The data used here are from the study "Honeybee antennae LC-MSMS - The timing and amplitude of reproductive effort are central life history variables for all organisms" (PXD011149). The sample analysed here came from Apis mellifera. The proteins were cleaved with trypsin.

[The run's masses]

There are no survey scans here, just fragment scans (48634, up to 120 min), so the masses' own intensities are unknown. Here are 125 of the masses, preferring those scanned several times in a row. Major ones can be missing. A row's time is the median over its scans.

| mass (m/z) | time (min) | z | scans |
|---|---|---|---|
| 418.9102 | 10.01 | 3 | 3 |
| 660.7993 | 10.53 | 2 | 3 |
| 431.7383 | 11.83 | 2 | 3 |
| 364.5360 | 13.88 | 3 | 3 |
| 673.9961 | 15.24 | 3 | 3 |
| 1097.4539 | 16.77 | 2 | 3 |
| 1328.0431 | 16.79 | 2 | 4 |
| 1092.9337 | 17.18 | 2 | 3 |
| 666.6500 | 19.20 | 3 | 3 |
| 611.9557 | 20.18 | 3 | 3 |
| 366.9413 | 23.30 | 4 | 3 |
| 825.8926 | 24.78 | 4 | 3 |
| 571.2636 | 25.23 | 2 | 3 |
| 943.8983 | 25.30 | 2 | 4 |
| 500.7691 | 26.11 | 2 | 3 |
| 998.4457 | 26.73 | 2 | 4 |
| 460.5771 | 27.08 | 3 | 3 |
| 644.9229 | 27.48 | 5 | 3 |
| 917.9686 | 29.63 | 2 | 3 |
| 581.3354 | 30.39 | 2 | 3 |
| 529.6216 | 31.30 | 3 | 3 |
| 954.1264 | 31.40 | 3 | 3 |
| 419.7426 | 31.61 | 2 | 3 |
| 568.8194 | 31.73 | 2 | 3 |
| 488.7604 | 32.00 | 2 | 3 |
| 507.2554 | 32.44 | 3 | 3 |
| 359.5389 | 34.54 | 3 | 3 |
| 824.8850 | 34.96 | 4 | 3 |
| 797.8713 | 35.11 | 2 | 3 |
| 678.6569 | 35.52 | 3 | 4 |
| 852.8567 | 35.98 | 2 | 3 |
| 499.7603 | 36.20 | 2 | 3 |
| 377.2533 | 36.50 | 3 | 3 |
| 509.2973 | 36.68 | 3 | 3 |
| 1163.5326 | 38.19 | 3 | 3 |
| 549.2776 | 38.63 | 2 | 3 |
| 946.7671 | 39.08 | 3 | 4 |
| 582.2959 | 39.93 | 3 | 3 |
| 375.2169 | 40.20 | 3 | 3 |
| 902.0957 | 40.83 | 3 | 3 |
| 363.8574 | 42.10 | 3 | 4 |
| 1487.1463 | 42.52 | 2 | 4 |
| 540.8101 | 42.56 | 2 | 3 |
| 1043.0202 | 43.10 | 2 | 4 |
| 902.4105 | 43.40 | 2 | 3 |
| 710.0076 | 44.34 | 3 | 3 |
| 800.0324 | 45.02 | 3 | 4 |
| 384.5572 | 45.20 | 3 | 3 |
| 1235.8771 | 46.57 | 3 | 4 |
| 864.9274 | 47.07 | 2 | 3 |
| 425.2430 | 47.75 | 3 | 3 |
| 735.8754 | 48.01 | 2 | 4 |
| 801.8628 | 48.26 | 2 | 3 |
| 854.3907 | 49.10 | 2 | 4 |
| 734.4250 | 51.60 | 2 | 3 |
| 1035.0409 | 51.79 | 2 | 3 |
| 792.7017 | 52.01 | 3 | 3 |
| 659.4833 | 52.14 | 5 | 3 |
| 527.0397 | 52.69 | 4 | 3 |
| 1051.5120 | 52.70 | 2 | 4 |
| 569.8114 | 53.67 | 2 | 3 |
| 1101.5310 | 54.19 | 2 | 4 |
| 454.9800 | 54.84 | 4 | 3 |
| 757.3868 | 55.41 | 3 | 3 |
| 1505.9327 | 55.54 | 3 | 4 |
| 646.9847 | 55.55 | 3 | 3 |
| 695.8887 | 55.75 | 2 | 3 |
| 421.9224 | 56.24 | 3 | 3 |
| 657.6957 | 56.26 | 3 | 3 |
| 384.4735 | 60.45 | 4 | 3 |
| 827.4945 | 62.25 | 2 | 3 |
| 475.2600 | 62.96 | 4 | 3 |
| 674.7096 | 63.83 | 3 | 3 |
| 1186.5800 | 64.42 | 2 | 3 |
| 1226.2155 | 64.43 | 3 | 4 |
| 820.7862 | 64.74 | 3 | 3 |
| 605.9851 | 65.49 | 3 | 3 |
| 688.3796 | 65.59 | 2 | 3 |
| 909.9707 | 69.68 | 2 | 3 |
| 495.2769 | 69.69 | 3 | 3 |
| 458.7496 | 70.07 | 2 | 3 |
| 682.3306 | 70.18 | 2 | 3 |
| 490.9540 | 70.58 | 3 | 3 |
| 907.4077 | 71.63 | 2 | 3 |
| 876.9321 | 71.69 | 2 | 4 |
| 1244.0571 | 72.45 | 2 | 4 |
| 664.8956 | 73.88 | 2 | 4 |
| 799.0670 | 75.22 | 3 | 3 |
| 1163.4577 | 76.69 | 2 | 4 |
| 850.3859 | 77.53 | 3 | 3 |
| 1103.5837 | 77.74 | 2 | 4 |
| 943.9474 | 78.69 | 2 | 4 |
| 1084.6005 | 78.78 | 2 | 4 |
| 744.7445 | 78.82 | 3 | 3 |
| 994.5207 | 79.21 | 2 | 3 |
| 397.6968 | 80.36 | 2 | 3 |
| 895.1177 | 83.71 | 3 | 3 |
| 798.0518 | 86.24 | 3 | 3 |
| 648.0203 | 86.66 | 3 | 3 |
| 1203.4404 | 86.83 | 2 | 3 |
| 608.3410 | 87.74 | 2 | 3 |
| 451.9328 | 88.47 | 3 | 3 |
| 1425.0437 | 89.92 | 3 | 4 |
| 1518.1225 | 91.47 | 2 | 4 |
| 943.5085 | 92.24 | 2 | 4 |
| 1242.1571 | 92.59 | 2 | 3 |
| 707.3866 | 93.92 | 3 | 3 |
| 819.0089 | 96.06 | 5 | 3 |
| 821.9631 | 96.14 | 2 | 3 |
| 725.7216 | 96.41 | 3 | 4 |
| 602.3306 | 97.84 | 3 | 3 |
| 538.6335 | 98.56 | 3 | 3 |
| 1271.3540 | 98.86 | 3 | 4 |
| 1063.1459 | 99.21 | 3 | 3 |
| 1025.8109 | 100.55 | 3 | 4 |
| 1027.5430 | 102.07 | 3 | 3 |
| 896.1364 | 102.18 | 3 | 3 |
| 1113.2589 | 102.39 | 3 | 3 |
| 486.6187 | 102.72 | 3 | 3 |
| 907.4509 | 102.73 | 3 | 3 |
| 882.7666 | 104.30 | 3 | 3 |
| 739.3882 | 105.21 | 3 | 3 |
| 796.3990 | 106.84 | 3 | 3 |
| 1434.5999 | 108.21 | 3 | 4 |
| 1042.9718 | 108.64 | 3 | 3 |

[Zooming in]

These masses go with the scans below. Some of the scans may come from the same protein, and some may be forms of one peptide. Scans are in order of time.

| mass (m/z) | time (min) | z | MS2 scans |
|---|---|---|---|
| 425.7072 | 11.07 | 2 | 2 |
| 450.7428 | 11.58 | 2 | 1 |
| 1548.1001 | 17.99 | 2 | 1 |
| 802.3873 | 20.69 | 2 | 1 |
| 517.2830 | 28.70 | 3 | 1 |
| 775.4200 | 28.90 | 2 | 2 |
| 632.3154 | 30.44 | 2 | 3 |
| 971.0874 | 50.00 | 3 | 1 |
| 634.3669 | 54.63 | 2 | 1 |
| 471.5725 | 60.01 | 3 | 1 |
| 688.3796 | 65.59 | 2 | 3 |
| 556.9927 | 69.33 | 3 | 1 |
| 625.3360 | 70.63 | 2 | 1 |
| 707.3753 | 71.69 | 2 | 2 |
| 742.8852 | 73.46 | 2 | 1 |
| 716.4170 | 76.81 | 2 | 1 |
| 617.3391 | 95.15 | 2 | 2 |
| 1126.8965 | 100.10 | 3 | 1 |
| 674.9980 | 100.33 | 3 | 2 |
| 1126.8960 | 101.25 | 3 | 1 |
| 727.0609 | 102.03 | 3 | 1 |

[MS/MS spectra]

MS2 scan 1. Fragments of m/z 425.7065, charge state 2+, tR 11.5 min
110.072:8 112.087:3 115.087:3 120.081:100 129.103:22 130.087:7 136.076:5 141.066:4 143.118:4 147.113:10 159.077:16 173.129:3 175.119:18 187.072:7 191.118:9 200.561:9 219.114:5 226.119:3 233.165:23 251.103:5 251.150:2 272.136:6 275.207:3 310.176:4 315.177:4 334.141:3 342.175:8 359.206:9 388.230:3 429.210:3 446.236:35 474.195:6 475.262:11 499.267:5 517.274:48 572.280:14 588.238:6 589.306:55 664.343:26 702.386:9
Candidate peptides:
* DAFASPSR | very strong, 99%
Source protein: Scavenger receptor class B member 1 (LOC409228, A0A7M7MW32)
Fragment ions: 112.09 = immonium R-17 | 120.08 = immonium F | 159.08 = a2 | 175.12 = y1 | 187.07 = b2 | 191.12 = internal AF-28 | 219.11 = internal AF | 334.14 = b3 | 342.18 = y3-17 | 359.21 = y3 | 429.21 = y4-17 | 446.24 = y4 | 474.20 = b5-18 | 499.27 = y5-18 | 517.27 = y5 | 664.34 = y6

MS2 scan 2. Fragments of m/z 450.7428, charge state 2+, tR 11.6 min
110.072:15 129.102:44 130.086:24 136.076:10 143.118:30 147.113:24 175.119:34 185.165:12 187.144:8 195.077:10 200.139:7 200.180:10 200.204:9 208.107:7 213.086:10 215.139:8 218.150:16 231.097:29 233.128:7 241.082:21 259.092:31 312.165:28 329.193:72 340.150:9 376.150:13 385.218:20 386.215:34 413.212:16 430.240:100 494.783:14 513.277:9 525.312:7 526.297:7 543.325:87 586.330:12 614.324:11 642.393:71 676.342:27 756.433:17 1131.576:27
Candidate peptides:
* EEVITPGR | very strong, 99%
Source protein: Scavenger receptor class B member 1 (LOC409228, A0A7M7MW32)
Fragment ions: 175.12 = y1 | 187.14 = internal IT-28 | 215.14 = internal IT | 231.10 = a2 | 241.08 = b2-18 | 259.09 = b2 | 312.17 = y3-17 | 329.19 = y3 | 340.15 = b3-18 | 413.21 = y4-17 | 430.24 = y4 | 525.31 = y5-18 | 526.30 = y5-17 | 543.33 = y5 | 642.39 = y6

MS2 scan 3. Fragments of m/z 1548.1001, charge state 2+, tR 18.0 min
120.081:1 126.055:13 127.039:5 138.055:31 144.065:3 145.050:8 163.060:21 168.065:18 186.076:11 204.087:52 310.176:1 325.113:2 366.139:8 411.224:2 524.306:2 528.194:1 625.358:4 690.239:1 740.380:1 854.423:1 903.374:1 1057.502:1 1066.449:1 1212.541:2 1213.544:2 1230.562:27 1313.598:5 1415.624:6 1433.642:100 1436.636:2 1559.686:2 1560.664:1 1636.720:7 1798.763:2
Candidate peptides:
* FNDN[+1864.6342]DTLTYK | strong, 90%
Source protein: Scavenger receptor class B member 1 (LOC409228, A0A7M7MW32)
Fragment ions: 120.08 = immonium F | 138.06 = HexNAc fragment | 144.07 = HexNAc fragment | 168.07 = HexNAc-2H2O | 186.08 = HexNAc-H2O | 204.09 = HexNAc | 310.18 = y2 | 366.14 = HexHexNAc | 411.22 = y3 | 524.31 = y4 | 528.19 = Hex2HexNAc | 625.36 = y5 | 690.24 = b6-17 | 740.38 = y6 | 854.42 = y7 | 903.37 = b8-18 | 1066.45 = b9-18 | 1230.56 = Y0 | 1433.64 = Y1 | 1636.72 = Y2 | 1798.76 = Y3

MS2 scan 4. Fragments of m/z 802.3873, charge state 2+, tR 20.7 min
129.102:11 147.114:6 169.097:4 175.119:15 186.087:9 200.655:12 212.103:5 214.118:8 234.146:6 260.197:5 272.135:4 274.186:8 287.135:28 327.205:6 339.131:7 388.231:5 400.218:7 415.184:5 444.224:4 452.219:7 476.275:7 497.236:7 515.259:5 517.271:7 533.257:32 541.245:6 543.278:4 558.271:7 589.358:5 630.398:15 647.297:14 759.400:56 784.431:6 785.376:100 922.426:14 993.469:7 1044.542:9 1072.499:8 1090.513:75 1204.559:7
Candidate peptides:
* TGQLNPAFQNPSDSK | very strong, 99%
Source protein: Scavenger receptor class B member 1 (LOC409228, A0A7M7MW32)
Fragment ions: 129.10 = y1-18 | 147.11 = y1 | 234.15 = y2 | 287.14 = b3 | 400.22 = b4 | 444.22 = internal PAFQ | 497.24 = y9^2+ | 533.26 = y5 | 558.27 = internal PAFQN | 647.30 = y6 | 922.43 = y8 | 993.47 = y9 | 1072.50 = y10-18 | 1090.51 = y10 | 1204.56 = y11

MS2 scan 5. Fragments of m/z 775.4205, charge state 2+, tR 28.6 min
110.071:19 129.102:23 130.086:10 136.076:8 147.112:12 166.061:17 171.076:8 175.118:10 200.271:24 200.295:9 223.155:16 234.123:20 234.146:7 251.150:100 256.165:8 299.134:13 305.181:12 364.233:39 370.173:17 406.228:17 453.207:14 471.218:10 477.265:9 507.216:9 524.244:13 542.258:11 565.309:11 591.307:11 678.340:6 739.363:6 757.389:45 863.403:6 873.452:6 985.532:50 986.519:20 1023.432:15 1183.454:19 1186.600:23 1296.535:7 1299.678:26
Candidate peptides:
* LHLSNPLPSNATASK | very strong, 99%
Source protein: Scavenger receptor class B member 1 (LOC409228, A0A7M7MW32)
Fragment ions: 110.07 = immonium H | 129.10 = y1-18 | 130.09 = y1-17 | 147.11 = y1 | 223.16 = a2 | 234.15 = y2 | 251.15 = b2 | 299.13 = internal SNP | 305.18 = y3 | 364.23 = b3 | 370.17 = internal PSNA | 406.23 = y4 | 471.22 = internal PSNAT | 477.27 = y5 | 542.26 = internal PSNATA | 565.31 = b5 | 591.31 = y6 | 678.34 = y7 | 757.39 = y8-18 | 985.53 = y10 | 1186.60 = y12 | 1299.68 = y13
Looks chimeric with: GVVIC[+57.0215]C[+57.0215]GDQTVMGR (2+, m/z 776.36): 175.12 = y1 | 256.17 = b3 | 863.40 = y8 | 1023.43 = y9 | 1183.45 = y10

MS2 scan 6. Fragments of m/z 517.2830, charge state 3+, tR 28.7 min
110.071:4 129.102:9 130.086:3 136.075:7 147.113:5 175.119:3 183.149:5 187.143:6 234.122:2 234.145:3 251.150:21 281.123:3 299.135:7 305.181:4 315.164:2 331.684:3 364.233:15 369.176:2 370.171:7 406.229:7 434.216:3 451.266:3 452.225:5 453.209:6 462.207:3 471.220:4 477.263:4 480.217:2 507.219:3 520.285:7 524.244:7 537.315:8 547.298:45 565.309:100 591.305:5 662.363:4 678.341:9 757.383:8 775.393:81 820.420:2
The same neutral mass as scan 5, at another charge and at about the same time. Shared peaks include scan 5's b5, y1, y2, y3, y4, y5, y6 and y7.
Candidate peptides:
* LHLSNPLPSNATASK | very strong, 99%
Source protein: Scavenger receptor class B member 1 (LOC409228, A0A7M7MW32)
Fragment ions: 110.07 = immonium H | 129.10 = y1-18 | 130.09 = y1-17 | 147.11 = y1 | 234.15 = y2 | 251.15 = b2 | 281.12 = internal SNP-18 | 299.14 = internal SNP | 305.18 = y3 | 315.16 = internal LSN | 331.68 = b6^2+ | 364.23 = b3 | 370.17 = internal PSNA | 406.23 = y4 | 451.27 = b4 | 452.23 = internal HLSN | 471.22 = internal PSNAT | 477.26 = y5 | 537.32 = a5 | 547.30 = b5-18 | 565.31 = b5 | 591.31 = y6 | 662.36 = b6 | 678.34 = y7 | 757.38 = y8-18 | 775.39 = y8

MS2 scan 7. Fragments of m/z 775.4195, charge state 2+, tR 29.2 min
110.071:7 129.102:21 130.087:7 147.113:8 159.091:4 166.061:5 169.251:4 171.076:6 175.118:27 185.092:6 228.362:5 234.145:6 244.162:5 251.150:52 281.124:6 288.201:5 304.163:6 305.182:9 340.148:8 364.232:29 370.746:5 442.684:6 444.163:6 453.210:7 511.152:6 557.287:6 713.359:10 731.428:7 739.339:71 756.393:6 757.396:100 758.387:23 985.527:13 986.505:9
The same precursor as scan 5. Shared peaks include scan 5's b2, b3, y1, y2, y3 and y10.
Candidate peptides:
* LHLSNPLPSNATASK | strong, 90%
Source protein: Scavenger receptor class B member 1 (LOC409228, A0A7M7MW32)
Fragment ions: 110.07 = immonium H | 129.10 = y1-18 | 130.09 = y1-17 | 147.11 = y1 | 185.09 = internal PS | 234.15 = y2 | 251.15 = b2 | 305.18 = y3 | 364.23 = b3 | 985.53 = y10

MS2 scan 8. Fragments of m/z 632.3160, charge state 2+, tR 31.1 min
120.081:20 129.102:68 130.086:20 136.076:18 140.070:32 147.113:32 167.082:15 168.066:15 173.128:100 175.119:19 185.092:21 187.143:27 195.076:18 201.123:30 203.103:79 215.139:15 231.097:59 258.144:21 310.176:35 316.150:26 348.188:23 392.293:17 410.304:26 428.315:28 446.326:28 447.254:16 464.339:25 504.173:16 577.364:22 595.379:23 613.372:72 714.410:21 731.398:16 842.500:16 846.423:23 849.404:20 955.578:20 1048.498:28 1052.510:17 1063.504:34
Candidate peptides:
* TVDVC[+57.0215]EIVSNK | very strong, 99%
Source protein: Glycine--tRNA ligase (408392, A0A7M7R6D3)
Fragment ions: 129.10 = y1-18 | 130.09 = y1-17 | 147.11 = y1 | 173.13 = a2 | 201.12 = b2 | 316.15 = b3 | 348.19 = y3 | 447.25 = y4 | 504.17 = internal DVC[+57.0215]E | 1063.50 = y9

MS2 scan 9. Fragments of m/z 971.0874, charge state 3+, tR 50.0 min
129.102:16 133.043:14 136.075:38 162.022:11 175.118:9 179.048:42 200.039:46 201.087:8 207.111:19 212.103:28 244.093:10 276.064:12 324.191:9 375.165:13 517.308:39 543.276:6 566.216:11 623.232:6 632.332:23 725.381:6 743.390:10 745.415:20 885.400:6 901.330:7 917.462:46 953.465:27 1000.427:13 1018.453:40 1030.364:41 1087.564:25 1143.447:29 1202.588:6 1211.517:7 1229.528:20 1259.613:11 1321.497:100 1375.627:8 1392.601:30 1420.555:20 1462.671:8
Candidate peptides:
* EAVKDTVC[+57.0215]DPNYVVPDSEHGYDEIC[+57.0215] | strong, 90%
Source protein: Yellow-h isoform X1 (724153, A0A7M7GP08)
Fragment ions: 133.04 = immonium C(cam) | 136.08 = immonium Y | 179.05 = y1 | 201.09 = b2 | 212.10 = internal PN | 276.06 = internal C[+57.0215]D | 375.17 = internal PNY | 543.28 = b5 | 566.22 = internal PDSEH | 725.38 = b7-18 | 743.39 = b7 | 885.40 = b8-18 | 1000.43 = b9-18 | 1018.45 = b9 | 1229.53 = b11 | 1321.50 = y11 | 1392.60 = b12 | 1420.56 = y12

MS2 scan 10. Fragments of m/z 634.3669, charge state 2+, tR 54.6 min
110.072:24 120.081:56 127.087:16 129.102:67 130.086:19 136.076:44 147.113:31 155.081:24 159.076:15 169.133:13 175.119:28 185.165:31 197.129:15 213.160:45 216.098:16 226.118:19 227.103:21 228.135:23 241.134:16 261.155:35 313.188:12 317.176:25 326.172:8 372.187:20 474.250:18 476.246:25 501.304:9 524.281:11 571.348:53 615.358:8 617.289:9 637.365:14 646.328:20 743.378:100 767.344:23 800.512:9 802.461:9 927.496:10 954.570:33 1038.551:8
Candidate peptides:
* INLDQIPEVVK | strong, 90%
Source protein: Glycine--tRNA ligase (408392, A0A7M7R6D3)
Fragment ions: 129.10 = y1-18 | 130.09 = y1-17 | 147.11 = y1 | 228.14 = b2 | 571.35 = y5 | 927.50 = y8

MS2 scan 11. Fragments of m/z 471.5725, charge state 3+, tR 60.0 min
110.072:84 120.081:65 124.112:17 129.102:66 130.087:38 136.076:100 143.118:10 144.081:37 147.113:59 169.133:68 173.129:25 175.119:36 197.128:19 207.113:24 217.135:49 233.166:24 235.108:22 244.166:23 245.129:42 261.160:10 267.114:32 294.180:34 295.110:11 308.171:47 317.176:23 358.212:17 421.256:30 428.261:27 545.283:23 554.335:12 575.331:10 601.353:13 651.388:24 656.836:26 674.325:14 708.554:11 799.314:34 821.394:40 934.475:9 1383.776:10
Candidate peptides:
* IMYAIFEHNFK | very strong, 99%
Source protein: Glycine--tRNA ligase (408392, A0A7M7R6D3)
Fragment ions: 110.07 = immonium H | 120.08 = immonium F | 129.10 = y1-18 | 130.09 = y1-17 | 136.08 = immonium Y | 147.11 = y1 | 207.11 = internal YA-28 | 217.14 = a2 | 233.17 = internal IF-28 | 235.11 = internal YA | 245.13 = b2 | 261.16 = internal IF | 267.11 = internal MY-28 | 294.18 = y2 | 295.11 = internal MY | 545.28 = y4 | 674.33 = y5 | 821.39 = y6 | 934.48 = y7

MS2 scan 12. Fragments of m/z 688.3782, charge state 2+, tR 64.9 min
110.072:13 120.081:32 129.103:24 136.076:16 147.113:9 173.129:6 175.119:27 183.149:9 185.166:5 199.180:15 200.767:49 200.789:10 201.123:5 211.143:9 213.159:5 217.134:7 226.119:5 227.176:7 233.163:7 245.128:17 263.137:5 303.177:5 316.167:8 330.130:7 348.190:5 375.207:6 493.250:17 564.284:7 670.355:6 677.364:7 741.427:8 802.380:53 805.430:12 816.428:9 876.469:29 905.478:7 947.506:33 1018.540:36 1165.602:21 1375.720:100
Candidate peptides:
* LPFAAAQIGNAFR | very strong, 99%
Source protein: Glycine--tRNA ligase (408392, A0A7M7R6D3)
Fragment ions: 120.08 = immonium F | 175.12 = y1 | 183.15 = a2 | 211.14 = b2 | 316.17 = internal PFA | 564.28 = y5 | 677.36 = y6 | 805.43 = y7 | 876.47 = y8 | 947.51 = y9 | 1018.54 = y10 | 1165.60 = y11

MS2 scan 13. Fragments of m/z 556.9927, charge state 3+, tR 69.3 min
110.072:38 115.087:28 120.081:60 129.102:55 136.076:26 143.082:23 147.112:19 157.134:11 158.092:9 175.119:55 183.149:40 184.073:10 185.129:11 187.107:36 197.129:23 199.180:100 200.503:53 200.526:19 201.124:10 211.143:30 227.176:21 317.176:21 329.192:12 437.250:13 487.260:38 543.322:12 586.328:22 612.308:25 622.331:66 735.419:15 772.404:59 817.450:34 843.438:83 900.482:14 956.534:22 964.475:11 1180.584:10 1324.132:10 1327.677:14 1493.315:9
Against scan 2, this peptide measures about 768.49 Da heavier. The peaks in common include scan 2's y1, y3 and y5.
Candidate peptides:
* ALPLVFKEEVITPGR | weak, 50%
* something else | weak, 50%
Source protein: Scavenger receptor class B member 1 (LOC409228, A0A7M7MW32), if the peptide is right
Fragment ions: 120.08 = immonium F | 157.13 = a2 | 158.09 = y1-17 | 175.12 = y1 | 185.13 = b2 | 329.19 = y3 | 543.32 = y5 | 900.48 = y8

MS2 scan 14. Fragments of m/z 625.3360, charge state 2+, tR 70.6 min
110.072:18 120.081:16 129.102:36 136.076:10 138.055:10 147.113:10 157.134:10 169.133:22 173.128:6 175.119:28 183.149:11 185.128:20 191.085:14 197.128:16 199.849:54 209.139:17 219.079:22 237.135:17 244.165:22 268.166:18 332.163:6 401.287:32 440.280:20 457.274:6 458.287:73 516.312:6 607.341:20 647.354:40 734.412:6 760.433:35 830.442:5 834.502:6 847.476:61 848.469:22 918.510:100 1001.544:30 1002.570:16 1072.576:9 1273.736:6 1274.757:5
Candidate peptides:
* LAM[+15.9949]ASIMDILR | very strong, 99%
Source protein: Scavenger receptor class B member 1 (LOC409228, A0A7M7MW32)
Fragment ions: 157.13 = a2 | 175.12 = y1 | 185.13 = b2 | 268.17 = b3-64 | 332.16 = b3 | 401.29 = y3 | 516.31 = y4 | 647.35 = y5 | 760.43 = y6 | 830.44 = y7-17 | 847.48 = y7 | 918.51 = y8 | 1001.54 = y9-64 | 1072.58 = y10-64

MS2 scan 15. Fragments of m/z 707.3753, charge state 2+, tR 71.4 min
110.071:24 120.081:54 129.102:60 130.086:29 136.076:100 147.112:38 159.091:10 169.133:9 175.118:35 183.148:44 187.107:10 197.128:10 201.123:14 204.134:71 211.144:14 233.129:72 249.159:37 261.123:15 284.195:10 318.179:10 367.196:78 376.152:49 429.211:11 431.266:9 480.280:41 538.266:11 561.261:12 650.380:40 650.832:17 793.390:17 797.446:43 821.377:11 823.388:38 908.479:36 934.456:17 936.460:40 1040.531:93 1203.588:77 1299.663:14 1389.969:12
Candidate peptides:
* LPYDQFGLLYGK | very strong, 99%
Source protein: Scavenger receptor class B member 1 (LOC409228, A0A7M7MW32)
Fragment ions: 120.08 = immonium F | 129.10 = y1-18 | 130.09 = y1-17 | 136.08 = immonium Y | 147.11 = y1 | 183.15 = a2 | 187.11 = y2-17 | 204.13 = y2 | 211.14 = b2 | 233.13 = internal PY-28 | 261.12 = internal PY | 284.20 = internal GLL | 318.18 = internal FGL | 367.20 = y3 | 431.27 = internal FGLL | 480.28 = y4 | 650.38 = y6 | 650.83 = y11^2+ | 797.45 = y7 | 821.38 = b7 | 908.48 = y8-17 | 934.46 = b8 | 1040.53 = y9 | 1203.59 = y10

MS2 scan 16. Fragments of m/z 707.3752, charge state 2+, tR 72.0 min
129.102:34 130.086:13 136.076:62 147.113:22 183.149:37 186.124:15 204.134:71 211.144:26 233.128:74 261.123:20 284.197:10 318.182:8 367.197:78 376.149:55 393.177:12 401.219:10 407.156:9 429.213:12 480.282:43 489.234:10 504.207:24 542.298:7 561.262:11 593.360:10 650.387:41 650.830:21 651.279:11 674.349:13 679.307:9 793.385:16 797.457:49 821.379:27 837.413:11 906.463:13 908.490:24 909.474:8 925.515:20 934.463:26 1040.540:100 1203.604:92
The same precursor as scan 15. The peaks in common include that scan's y2, y3, y4, y6, y7, y9, y10 and y11^2+.
Candidate peptides:
* LPYDQFGLLYGK | very strong, 99%
Source protein: Scavenger receptor class B member 1 (LOC409228, A0A7M7MW32)
Fragment ions: 129.10 = y1-18 | 130.09 = y1-17 | 136.08 = immonium Y | 147.11 = y1 | 183.15 = a2 | 186.12 = y2-18 | 204.13 = y2 | 211.14 = b2 | 233.13 = internal PY-28 | 261.12 = internal PY | 284.20 = internal GLL | 318.18 = internal FGL | 367.20 = y3 | 376.15 = internal PYD | 407.16 = internal YDQ | 480.28 = y4 | 489.23 = b4 | 504.21 = internal PYDQ | 593.36 = y5 | 650.39 = y6 | 650.83 = y11^2+ | 651.28 = internal PYDQF | 793.39 = a7 | 797.46 = y7 | 821.38 = b7 | 908.49 = y8-17 | 925.52 = y8 | 934.46 = b8 | 1040.54 = y9 | 1203.60 = y10

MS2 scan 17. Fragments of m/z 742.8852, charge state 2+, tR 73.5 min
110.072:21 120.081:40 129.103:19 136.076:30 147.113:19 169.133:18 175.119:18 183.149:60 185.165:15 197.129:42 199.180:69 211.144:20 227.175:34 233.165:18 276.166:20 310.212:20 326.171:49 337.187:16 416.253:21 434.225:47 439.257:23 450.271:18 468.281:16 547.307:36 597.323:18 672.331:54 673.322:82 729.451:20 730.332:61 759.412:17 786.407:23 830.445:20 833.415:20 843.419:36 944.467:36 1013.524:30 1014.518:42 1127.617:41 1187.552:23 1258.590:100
Candidate peptides:
* LIANETLGYFMGR | very strong, 99%
Source protein: Glycine--tRNA ligase (408392, A0A7M7R6D3)
Fragment ions: 120.08 = immonium F | 136.08 = immonium Y | 175.12 = y1 | 199.18 = a2 | 227.18 = b2 | 730.33 = y6 | 843.42 = y7 | 944.47 = y8 | 1187.55 = y10 | 1258.59 = y11

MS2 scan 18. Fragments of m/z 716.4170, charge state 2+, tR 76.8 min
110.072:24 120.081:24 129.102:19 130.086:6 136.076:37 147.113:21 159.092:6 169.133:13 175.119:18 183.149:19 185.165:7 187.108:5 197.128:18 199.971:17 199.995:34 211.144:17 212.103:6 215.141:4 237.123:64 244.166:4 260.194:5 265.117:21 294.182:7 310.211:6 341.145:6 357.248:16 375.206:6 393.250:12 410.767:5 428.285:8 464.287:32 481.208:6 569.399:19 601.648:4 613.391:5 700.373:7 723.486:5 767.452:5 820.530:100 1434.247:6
Candidate peptides:
* TYFSLPPVVAPLK | very strong, 99%
Source protein: Glycine--tRNA ligase (408392, A0A7M7R6D3)
Fragment ions: 120.08 = immonium F | 129.10 = y1-18 | 130.09 = y1-17 | 136.08 = immonium Y | 147.11 = y1 | 169.13 = internal PV-28 | 183.15 = internal LP-28 | 197.13 = internal PV | 211.14 = internal LP | 237.12 = a2 | 260.19 = y2 | 265.12 = b2 | 294.18 = internal PPV | 357.25 = y3 | 393.25 = internal PPVV | 410.77 = y8^2+ | 428.29 = y4 | 464.29 = internal PPVVA | 481.21 = b4-18 | 723.49 = y7 | 820.53 = y8

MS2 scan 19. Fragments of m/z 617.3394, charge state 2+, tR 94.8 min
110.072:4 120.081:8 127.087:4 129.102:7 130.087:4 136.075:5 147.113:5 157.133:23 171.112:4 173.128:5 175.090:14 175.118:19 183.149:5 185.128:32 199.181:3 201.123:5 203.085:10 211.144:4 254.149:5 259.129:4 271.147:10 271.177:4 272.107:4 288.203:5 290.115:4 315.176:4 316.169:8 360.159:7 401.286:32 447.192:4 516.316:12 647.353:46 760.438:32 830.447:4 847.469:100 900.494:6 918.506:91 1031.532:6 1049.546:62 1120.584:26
Against scan 14, the neutral mass is about 15.99 Da lighter. Recurring here: that scan's b2, y1, y3, y4, y5, y6, y7 and y8. Moved by the same mass: scan 14's b3 to 316.17.
Candidate peptides:
* LAMASIMDILR | very strong, 99%
Source protein: Scavenger receptor class B member 1 (LOC409228, A0A7M7MW32)
Fragment ions: 157.13 = a2 | 173.13 = internal SI-28 | 175.09 = internal AM-28 | 175.12 = y1 | 185.13 = b2 | 201.12 = internal SI | 203.09 = internal AM | 271.18 = y2-17 | 272.11 = internal MAS-18 | 288.20 = y2 | 290.12 = internal MAS | 315.18 = y5-18^2+ | 316.17 = b3 | 360.16 = internal IMD | 401.29 = y3 | 447.19 = internal SIMD | 516.32 = y4 | 647.35 = y5 | 760.44 = y6 | 830.45 = y7-17 | 847.47 = y7 | 900.49 = y8-18 | 918.51 = y8 | 1031.53 = y9-18 | 1049.55 = y9 | 1120.58 = y10

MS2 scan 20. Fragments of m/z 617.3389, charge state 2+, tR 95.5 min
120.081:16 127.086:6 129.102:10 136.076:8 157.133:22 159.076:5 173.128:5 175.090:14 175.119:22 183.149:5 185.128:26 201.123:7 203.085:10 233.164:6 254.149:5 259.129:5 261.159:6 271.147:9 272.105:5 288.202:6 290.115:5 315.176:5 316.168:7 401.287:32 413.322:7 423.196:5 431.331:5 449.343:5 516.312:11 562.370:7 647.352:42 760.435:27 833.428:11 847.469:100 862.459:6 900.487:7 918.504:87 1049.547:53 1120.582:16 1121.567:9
Same precursor as scan 19. The peaks in common include scan 19's y3, y4, y5, y6, y7, y8, y9 and y10.
Candidate peptides:
* LAMASIMDILR | very strong, 99%
Source protein: Scavenger receptor class B member 1 (LOC409228, A0A7M7MW32)
Fragment ions: 157.13 = a2 | 159.08 = internal AS | 173.13 = internal SI-28 | 175.09 = internal AM-28 | 175.12 = y1 | 185.13 = b2 | 201.12 = internal SI | 203.09 = internal AM | 272.11 = internal MAS-18 | 288.20 = y2 | 290.12 = internal MAS | 315.18 = y5-18^2+ | 316.17 = b3 | 401.29 = y3 | 516.31 = y4 | 647.35 = y5 | 760.44 = y6 | 847.47 = y7 | 900.49 = y8-18 | 918.50 = y8 | 1049.55 = y9 | 1120.58 = y10

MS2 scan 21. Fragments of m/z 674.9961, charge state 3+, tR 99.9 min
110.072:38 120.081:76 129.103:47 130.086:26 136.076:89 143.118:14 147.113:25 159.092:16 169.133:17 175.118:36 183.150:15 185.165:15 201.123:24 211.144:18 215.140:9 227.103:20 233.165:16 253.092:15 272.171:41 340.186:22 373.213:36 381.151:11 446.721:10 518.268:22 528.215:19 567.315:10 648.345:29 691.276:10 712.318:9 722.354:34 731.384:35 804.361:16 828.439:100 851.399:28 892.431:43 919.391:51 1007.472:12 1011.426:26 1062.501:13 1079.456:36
Candidate peptides:
* DHQFYLDVLPM[+15.9949]MGTALR | strong, 95%
* DHQFYLDVLPMM[+15.9949]GTALR | very weak, 5%
Localization is not certain.
Source protein: Scavenger receptor class B member 1 (LOC409228, A0A7M7MW32)
Fragment ions for the first candidate: 110.07 = immonium H | 120.08 = immonium F | 136.08 = immonium Y | 175.12 = y1 | 253.09 = b2 | 381.15 = b3 | 446.72 = y8^2+ | 528.22 = b4 | 648.35 = y6 | 691.28 = b5 | 731.38 = y7-64 | 804.36 = b6 | 828.44 = y8-64 | 892.43 = y8 | 919.39 = b7

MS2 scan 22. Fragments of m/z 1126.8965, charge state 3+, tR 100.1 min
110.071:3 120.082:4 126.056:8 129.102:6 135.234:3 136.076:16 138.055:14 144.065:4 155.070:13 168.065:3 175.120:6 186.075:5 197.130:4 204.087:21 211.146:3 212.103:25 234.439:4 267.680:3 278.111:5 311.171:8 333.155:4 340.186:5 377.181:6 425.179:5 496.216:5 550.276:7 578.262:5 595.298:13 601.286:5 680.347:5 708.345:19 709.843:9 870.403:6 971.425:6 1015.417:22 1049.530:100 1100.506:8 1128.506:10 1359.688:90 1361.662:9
Candidate peptides:
* VYNFAPELSAGSEEDLVVVPNVPMLSATSQSK | weak, 60%
* something else | weak, 40%
Source protein: Scavenger receptor class B member 1 (LOC409228, A0A7M7MW32), if the peptide is right
Fragment ions: 120.08 = immonium F | 129.10 = y1-18 | 136.08 = immonium Y | 212.10 = internal PN | 278.11 = internal YN | 311.17 = internal VPN | 333.16 = internal NFA | 340.19 = internal PEL | 377.18 = b3 | 425.18 = internal YNF | 496.22 = internal YNFA | 550.28 = y5 | 578.26 = b5-17 | 595.30 = b5 | 680.35 = y13^2+ | 708.35 = y7 | 1049.53 = y10 | 1359.69 = y13

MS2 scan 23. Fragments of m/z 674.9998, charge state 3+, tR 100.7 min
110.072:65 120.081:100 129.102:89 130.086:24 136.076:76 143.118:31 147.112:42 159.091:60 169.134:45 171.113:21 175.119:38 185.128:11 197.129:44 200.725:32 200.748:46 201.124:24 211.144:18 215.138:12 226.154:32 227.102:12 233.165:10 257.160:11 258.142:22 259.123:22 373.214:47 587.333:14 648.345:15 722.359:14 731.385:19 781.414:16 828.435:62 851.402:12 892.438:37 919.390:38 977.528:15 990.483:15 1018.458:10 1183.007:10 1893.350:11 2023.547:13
The same precursor as scan 21. Shared peaks include scan 21's b7, y1, y6 and y8.
Candidate peptides:
* DHQFYLDVLPM[+15.9949]MGTALR | strong, 85%
* something else | very weak, 15%
Source protein: Scavenger receptor class B member 1 (LOC409228, A0A7M7MW32)
Fragment ions: 110.07 = immonium H | 120.08 = immonium F | 136.08 = immonium Y | 175.12 = y1 | 648.35 = y6 | 731.39 = y7-64 | 828.44 = y8-64 | 892.44 = y8 | 919.39 = b7 | 1018.46 = b8

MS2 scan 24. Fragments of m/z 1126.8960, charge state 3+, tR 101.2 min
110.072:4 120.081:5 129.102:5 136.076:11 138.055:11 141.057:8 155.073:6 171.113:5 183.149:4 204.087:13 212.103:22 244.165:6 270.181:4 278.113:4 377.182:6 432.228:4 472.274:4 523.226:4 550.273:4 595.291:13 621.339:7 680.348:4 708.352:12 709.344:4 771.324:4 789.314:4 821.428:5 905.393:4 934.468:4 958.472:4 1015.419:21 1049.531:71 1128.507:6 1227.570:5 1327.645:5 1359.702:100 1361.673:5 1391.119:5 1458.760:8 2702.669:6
Candidate peptides:
* VYNFAPELSAGSEEDLVVVPNVPMLSATSQSK | strong, 90%
Source protein: Scavenger receptor class B member 1 (LOC409228, A0A7M7MW32)
Fragment ions: 120.08 = immonium F | 129.10 = y1-18 | 136.08 = immonium Y | 212.10 = internal PN | 278.11 = internal YN | 377.18 = b3 | 595.29 = b5 | 680.35 = y13^2+ | 708.35 = y7 | 821.43 = y8 | 934.47 = b8 | 1049.53 = y10 | 1359.70 = y13 | 1458.76 = y14

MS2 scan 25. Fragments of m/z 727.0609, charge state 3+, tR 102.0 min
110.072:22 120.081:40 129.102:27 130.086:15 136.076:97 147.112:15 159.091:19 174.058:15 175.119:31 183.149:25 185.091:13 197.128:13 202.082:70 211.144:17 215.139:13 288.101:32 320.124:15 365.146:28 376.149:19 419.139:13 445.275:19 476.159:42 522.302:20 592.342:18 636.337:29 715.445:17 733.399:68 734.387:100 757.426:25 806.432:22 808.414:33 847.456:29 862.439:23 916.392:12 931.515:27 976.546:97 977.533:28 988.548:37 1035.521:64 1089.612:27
Candidate peptides:
* TVHVEEIIPSVIEPSFGIGR | strong, 90%
Source protein: Glycine--tRNA ligase (408392, A0A7M7R6D3)
Fragment ions: 110.07 = immonium H | 120.08 = immonium F | 175.12 = y1 | 636.34 = y6 | 733.40 = y7 | 808.41 = b7 | 862.44 = y8

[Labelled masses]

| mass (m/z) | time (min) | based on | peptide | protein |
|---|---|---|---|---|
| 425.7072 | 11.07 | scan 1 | DAFASPSR | Scavenger receptor class B member 1 (A0A7M7MW32) |
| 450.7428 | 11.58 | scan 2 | EEVITPGR | Scavenger receptor class B member 1 (A0A7M7MW32) |
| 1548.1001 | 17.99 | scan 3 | FNDN[+1864.6342]DTLTYK | Scavenger receptor class B member 1 (A0A7M7MW32) |
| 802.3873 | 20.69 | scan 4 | TGQLNPAFQNPSDSK | Scavenger receptor class B member 1 (A0A7M7MW32) |
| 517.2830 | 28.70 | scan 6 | LHLSNPLPSNATASK | Scavenger receptor class B member 1 (A0A7M7MW32) |
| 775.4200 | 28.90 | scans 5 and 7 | LHLSNPLPSNATASK | Scavenger receptor class B member 1 (A0A7M7MW32) |
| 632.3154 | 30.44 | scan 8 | TVDVC[+57.0215]EIVSNK | Glycine--tRNA ligase (A0A7M7R6D3) |
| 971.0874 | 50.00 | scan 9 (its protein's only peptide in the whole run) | EAVKDTVC[+57.0215]DPNYVVPDSEHGYDEIC[+57.0215] | Yellow-h isoform X1 (A0A7M7GP08) (rests on one peptide) |
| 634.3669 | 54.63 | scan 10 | INLDQIPEVVK | Glycine--tRNA ligase (A0A7M7R6D3) |
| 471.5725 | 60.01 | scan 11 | IMYAIFEHNFK | Glycine--tRNA ligase (A0A7M7R6D3) |
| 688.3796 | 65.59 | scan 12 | LPFAAAQIGNAFR | Glycine--tRNA ligase (A0A7M7R6D3) |
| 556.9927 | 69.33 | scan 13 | ALPLVFKEEVITPGR (uncertain) | Scavenger receptor class B member 1 (A0A7M7MW32), if the peptide is right |
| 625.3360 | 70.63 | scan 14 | LAM[+15.9949]ASIMDILR | Scavenger receptor class B member 1 (A0A7M7MW32) |
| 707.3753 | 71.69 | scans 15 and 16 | LPYDQFGLLYGK | Scavenger receptor class B member 1 (A0A7M7MW32) |
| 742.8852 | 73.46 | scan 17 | LIANETLGYFMGR | Glycine--tRNA ligase (A0A7M7R6D3) |
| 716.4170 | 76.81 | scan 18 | TYFSLPPVVAPLK | Glycine--tRNA ligase (A0A7M7R6D3) |
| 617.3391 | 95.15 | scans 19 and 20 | LAMASIMDILR | Scavenger receptor class B member 1 (A0A7M7MW32) |
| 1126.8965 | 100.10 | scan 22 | VYNFAPELSAGSEEDLVVVPNVPMLSATSQSK (uncertain) | Scavenger receptor class B member 1 (A0A7M7MW32), if the peptide is right |
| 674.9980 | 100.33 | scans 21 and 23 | DHQFYLDVLPM[+15.9949]MGTALR (site uncertain) | Scavenger receptor class B member 1 (A0A7M7MW32) |
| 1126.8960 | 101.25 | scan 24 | VYNFAPELSAGSEEDLVVVPNVPMLSATSQSK | Scavenger receptor class B member 1 (A0A7M7MW32) |
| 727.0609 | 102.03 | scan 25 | TVHVEEIIPSVIEPSFGIGR | Glycine--tRNA ligase (A0A7M7R6D3) |

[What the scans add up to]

- Scans 1, 2, 3, 4, 5, 6, 7, 14, 15, 16, 19, 20, 21, 23 and 24: 9 peptides of Scavenger receptor class B member 1 (LOC409228, A0A7M7MW32). These scans cover residues 114-123, 127-158, 166-176, 210-221, 299-306, 317-324, 383-399 and 490-519 of its 519 residues. Scans 13 and 22 may belong here too.
- Scans 8, 10, 11, 12, 17, 18 and 25: 7 peptides of Glycine--tRNA ligase (408392, A0A7M7R6D3). These scans cover residues 325-337, 406-418, 497-507, 571-601, 610-622 and 703-713 of its 740 residues.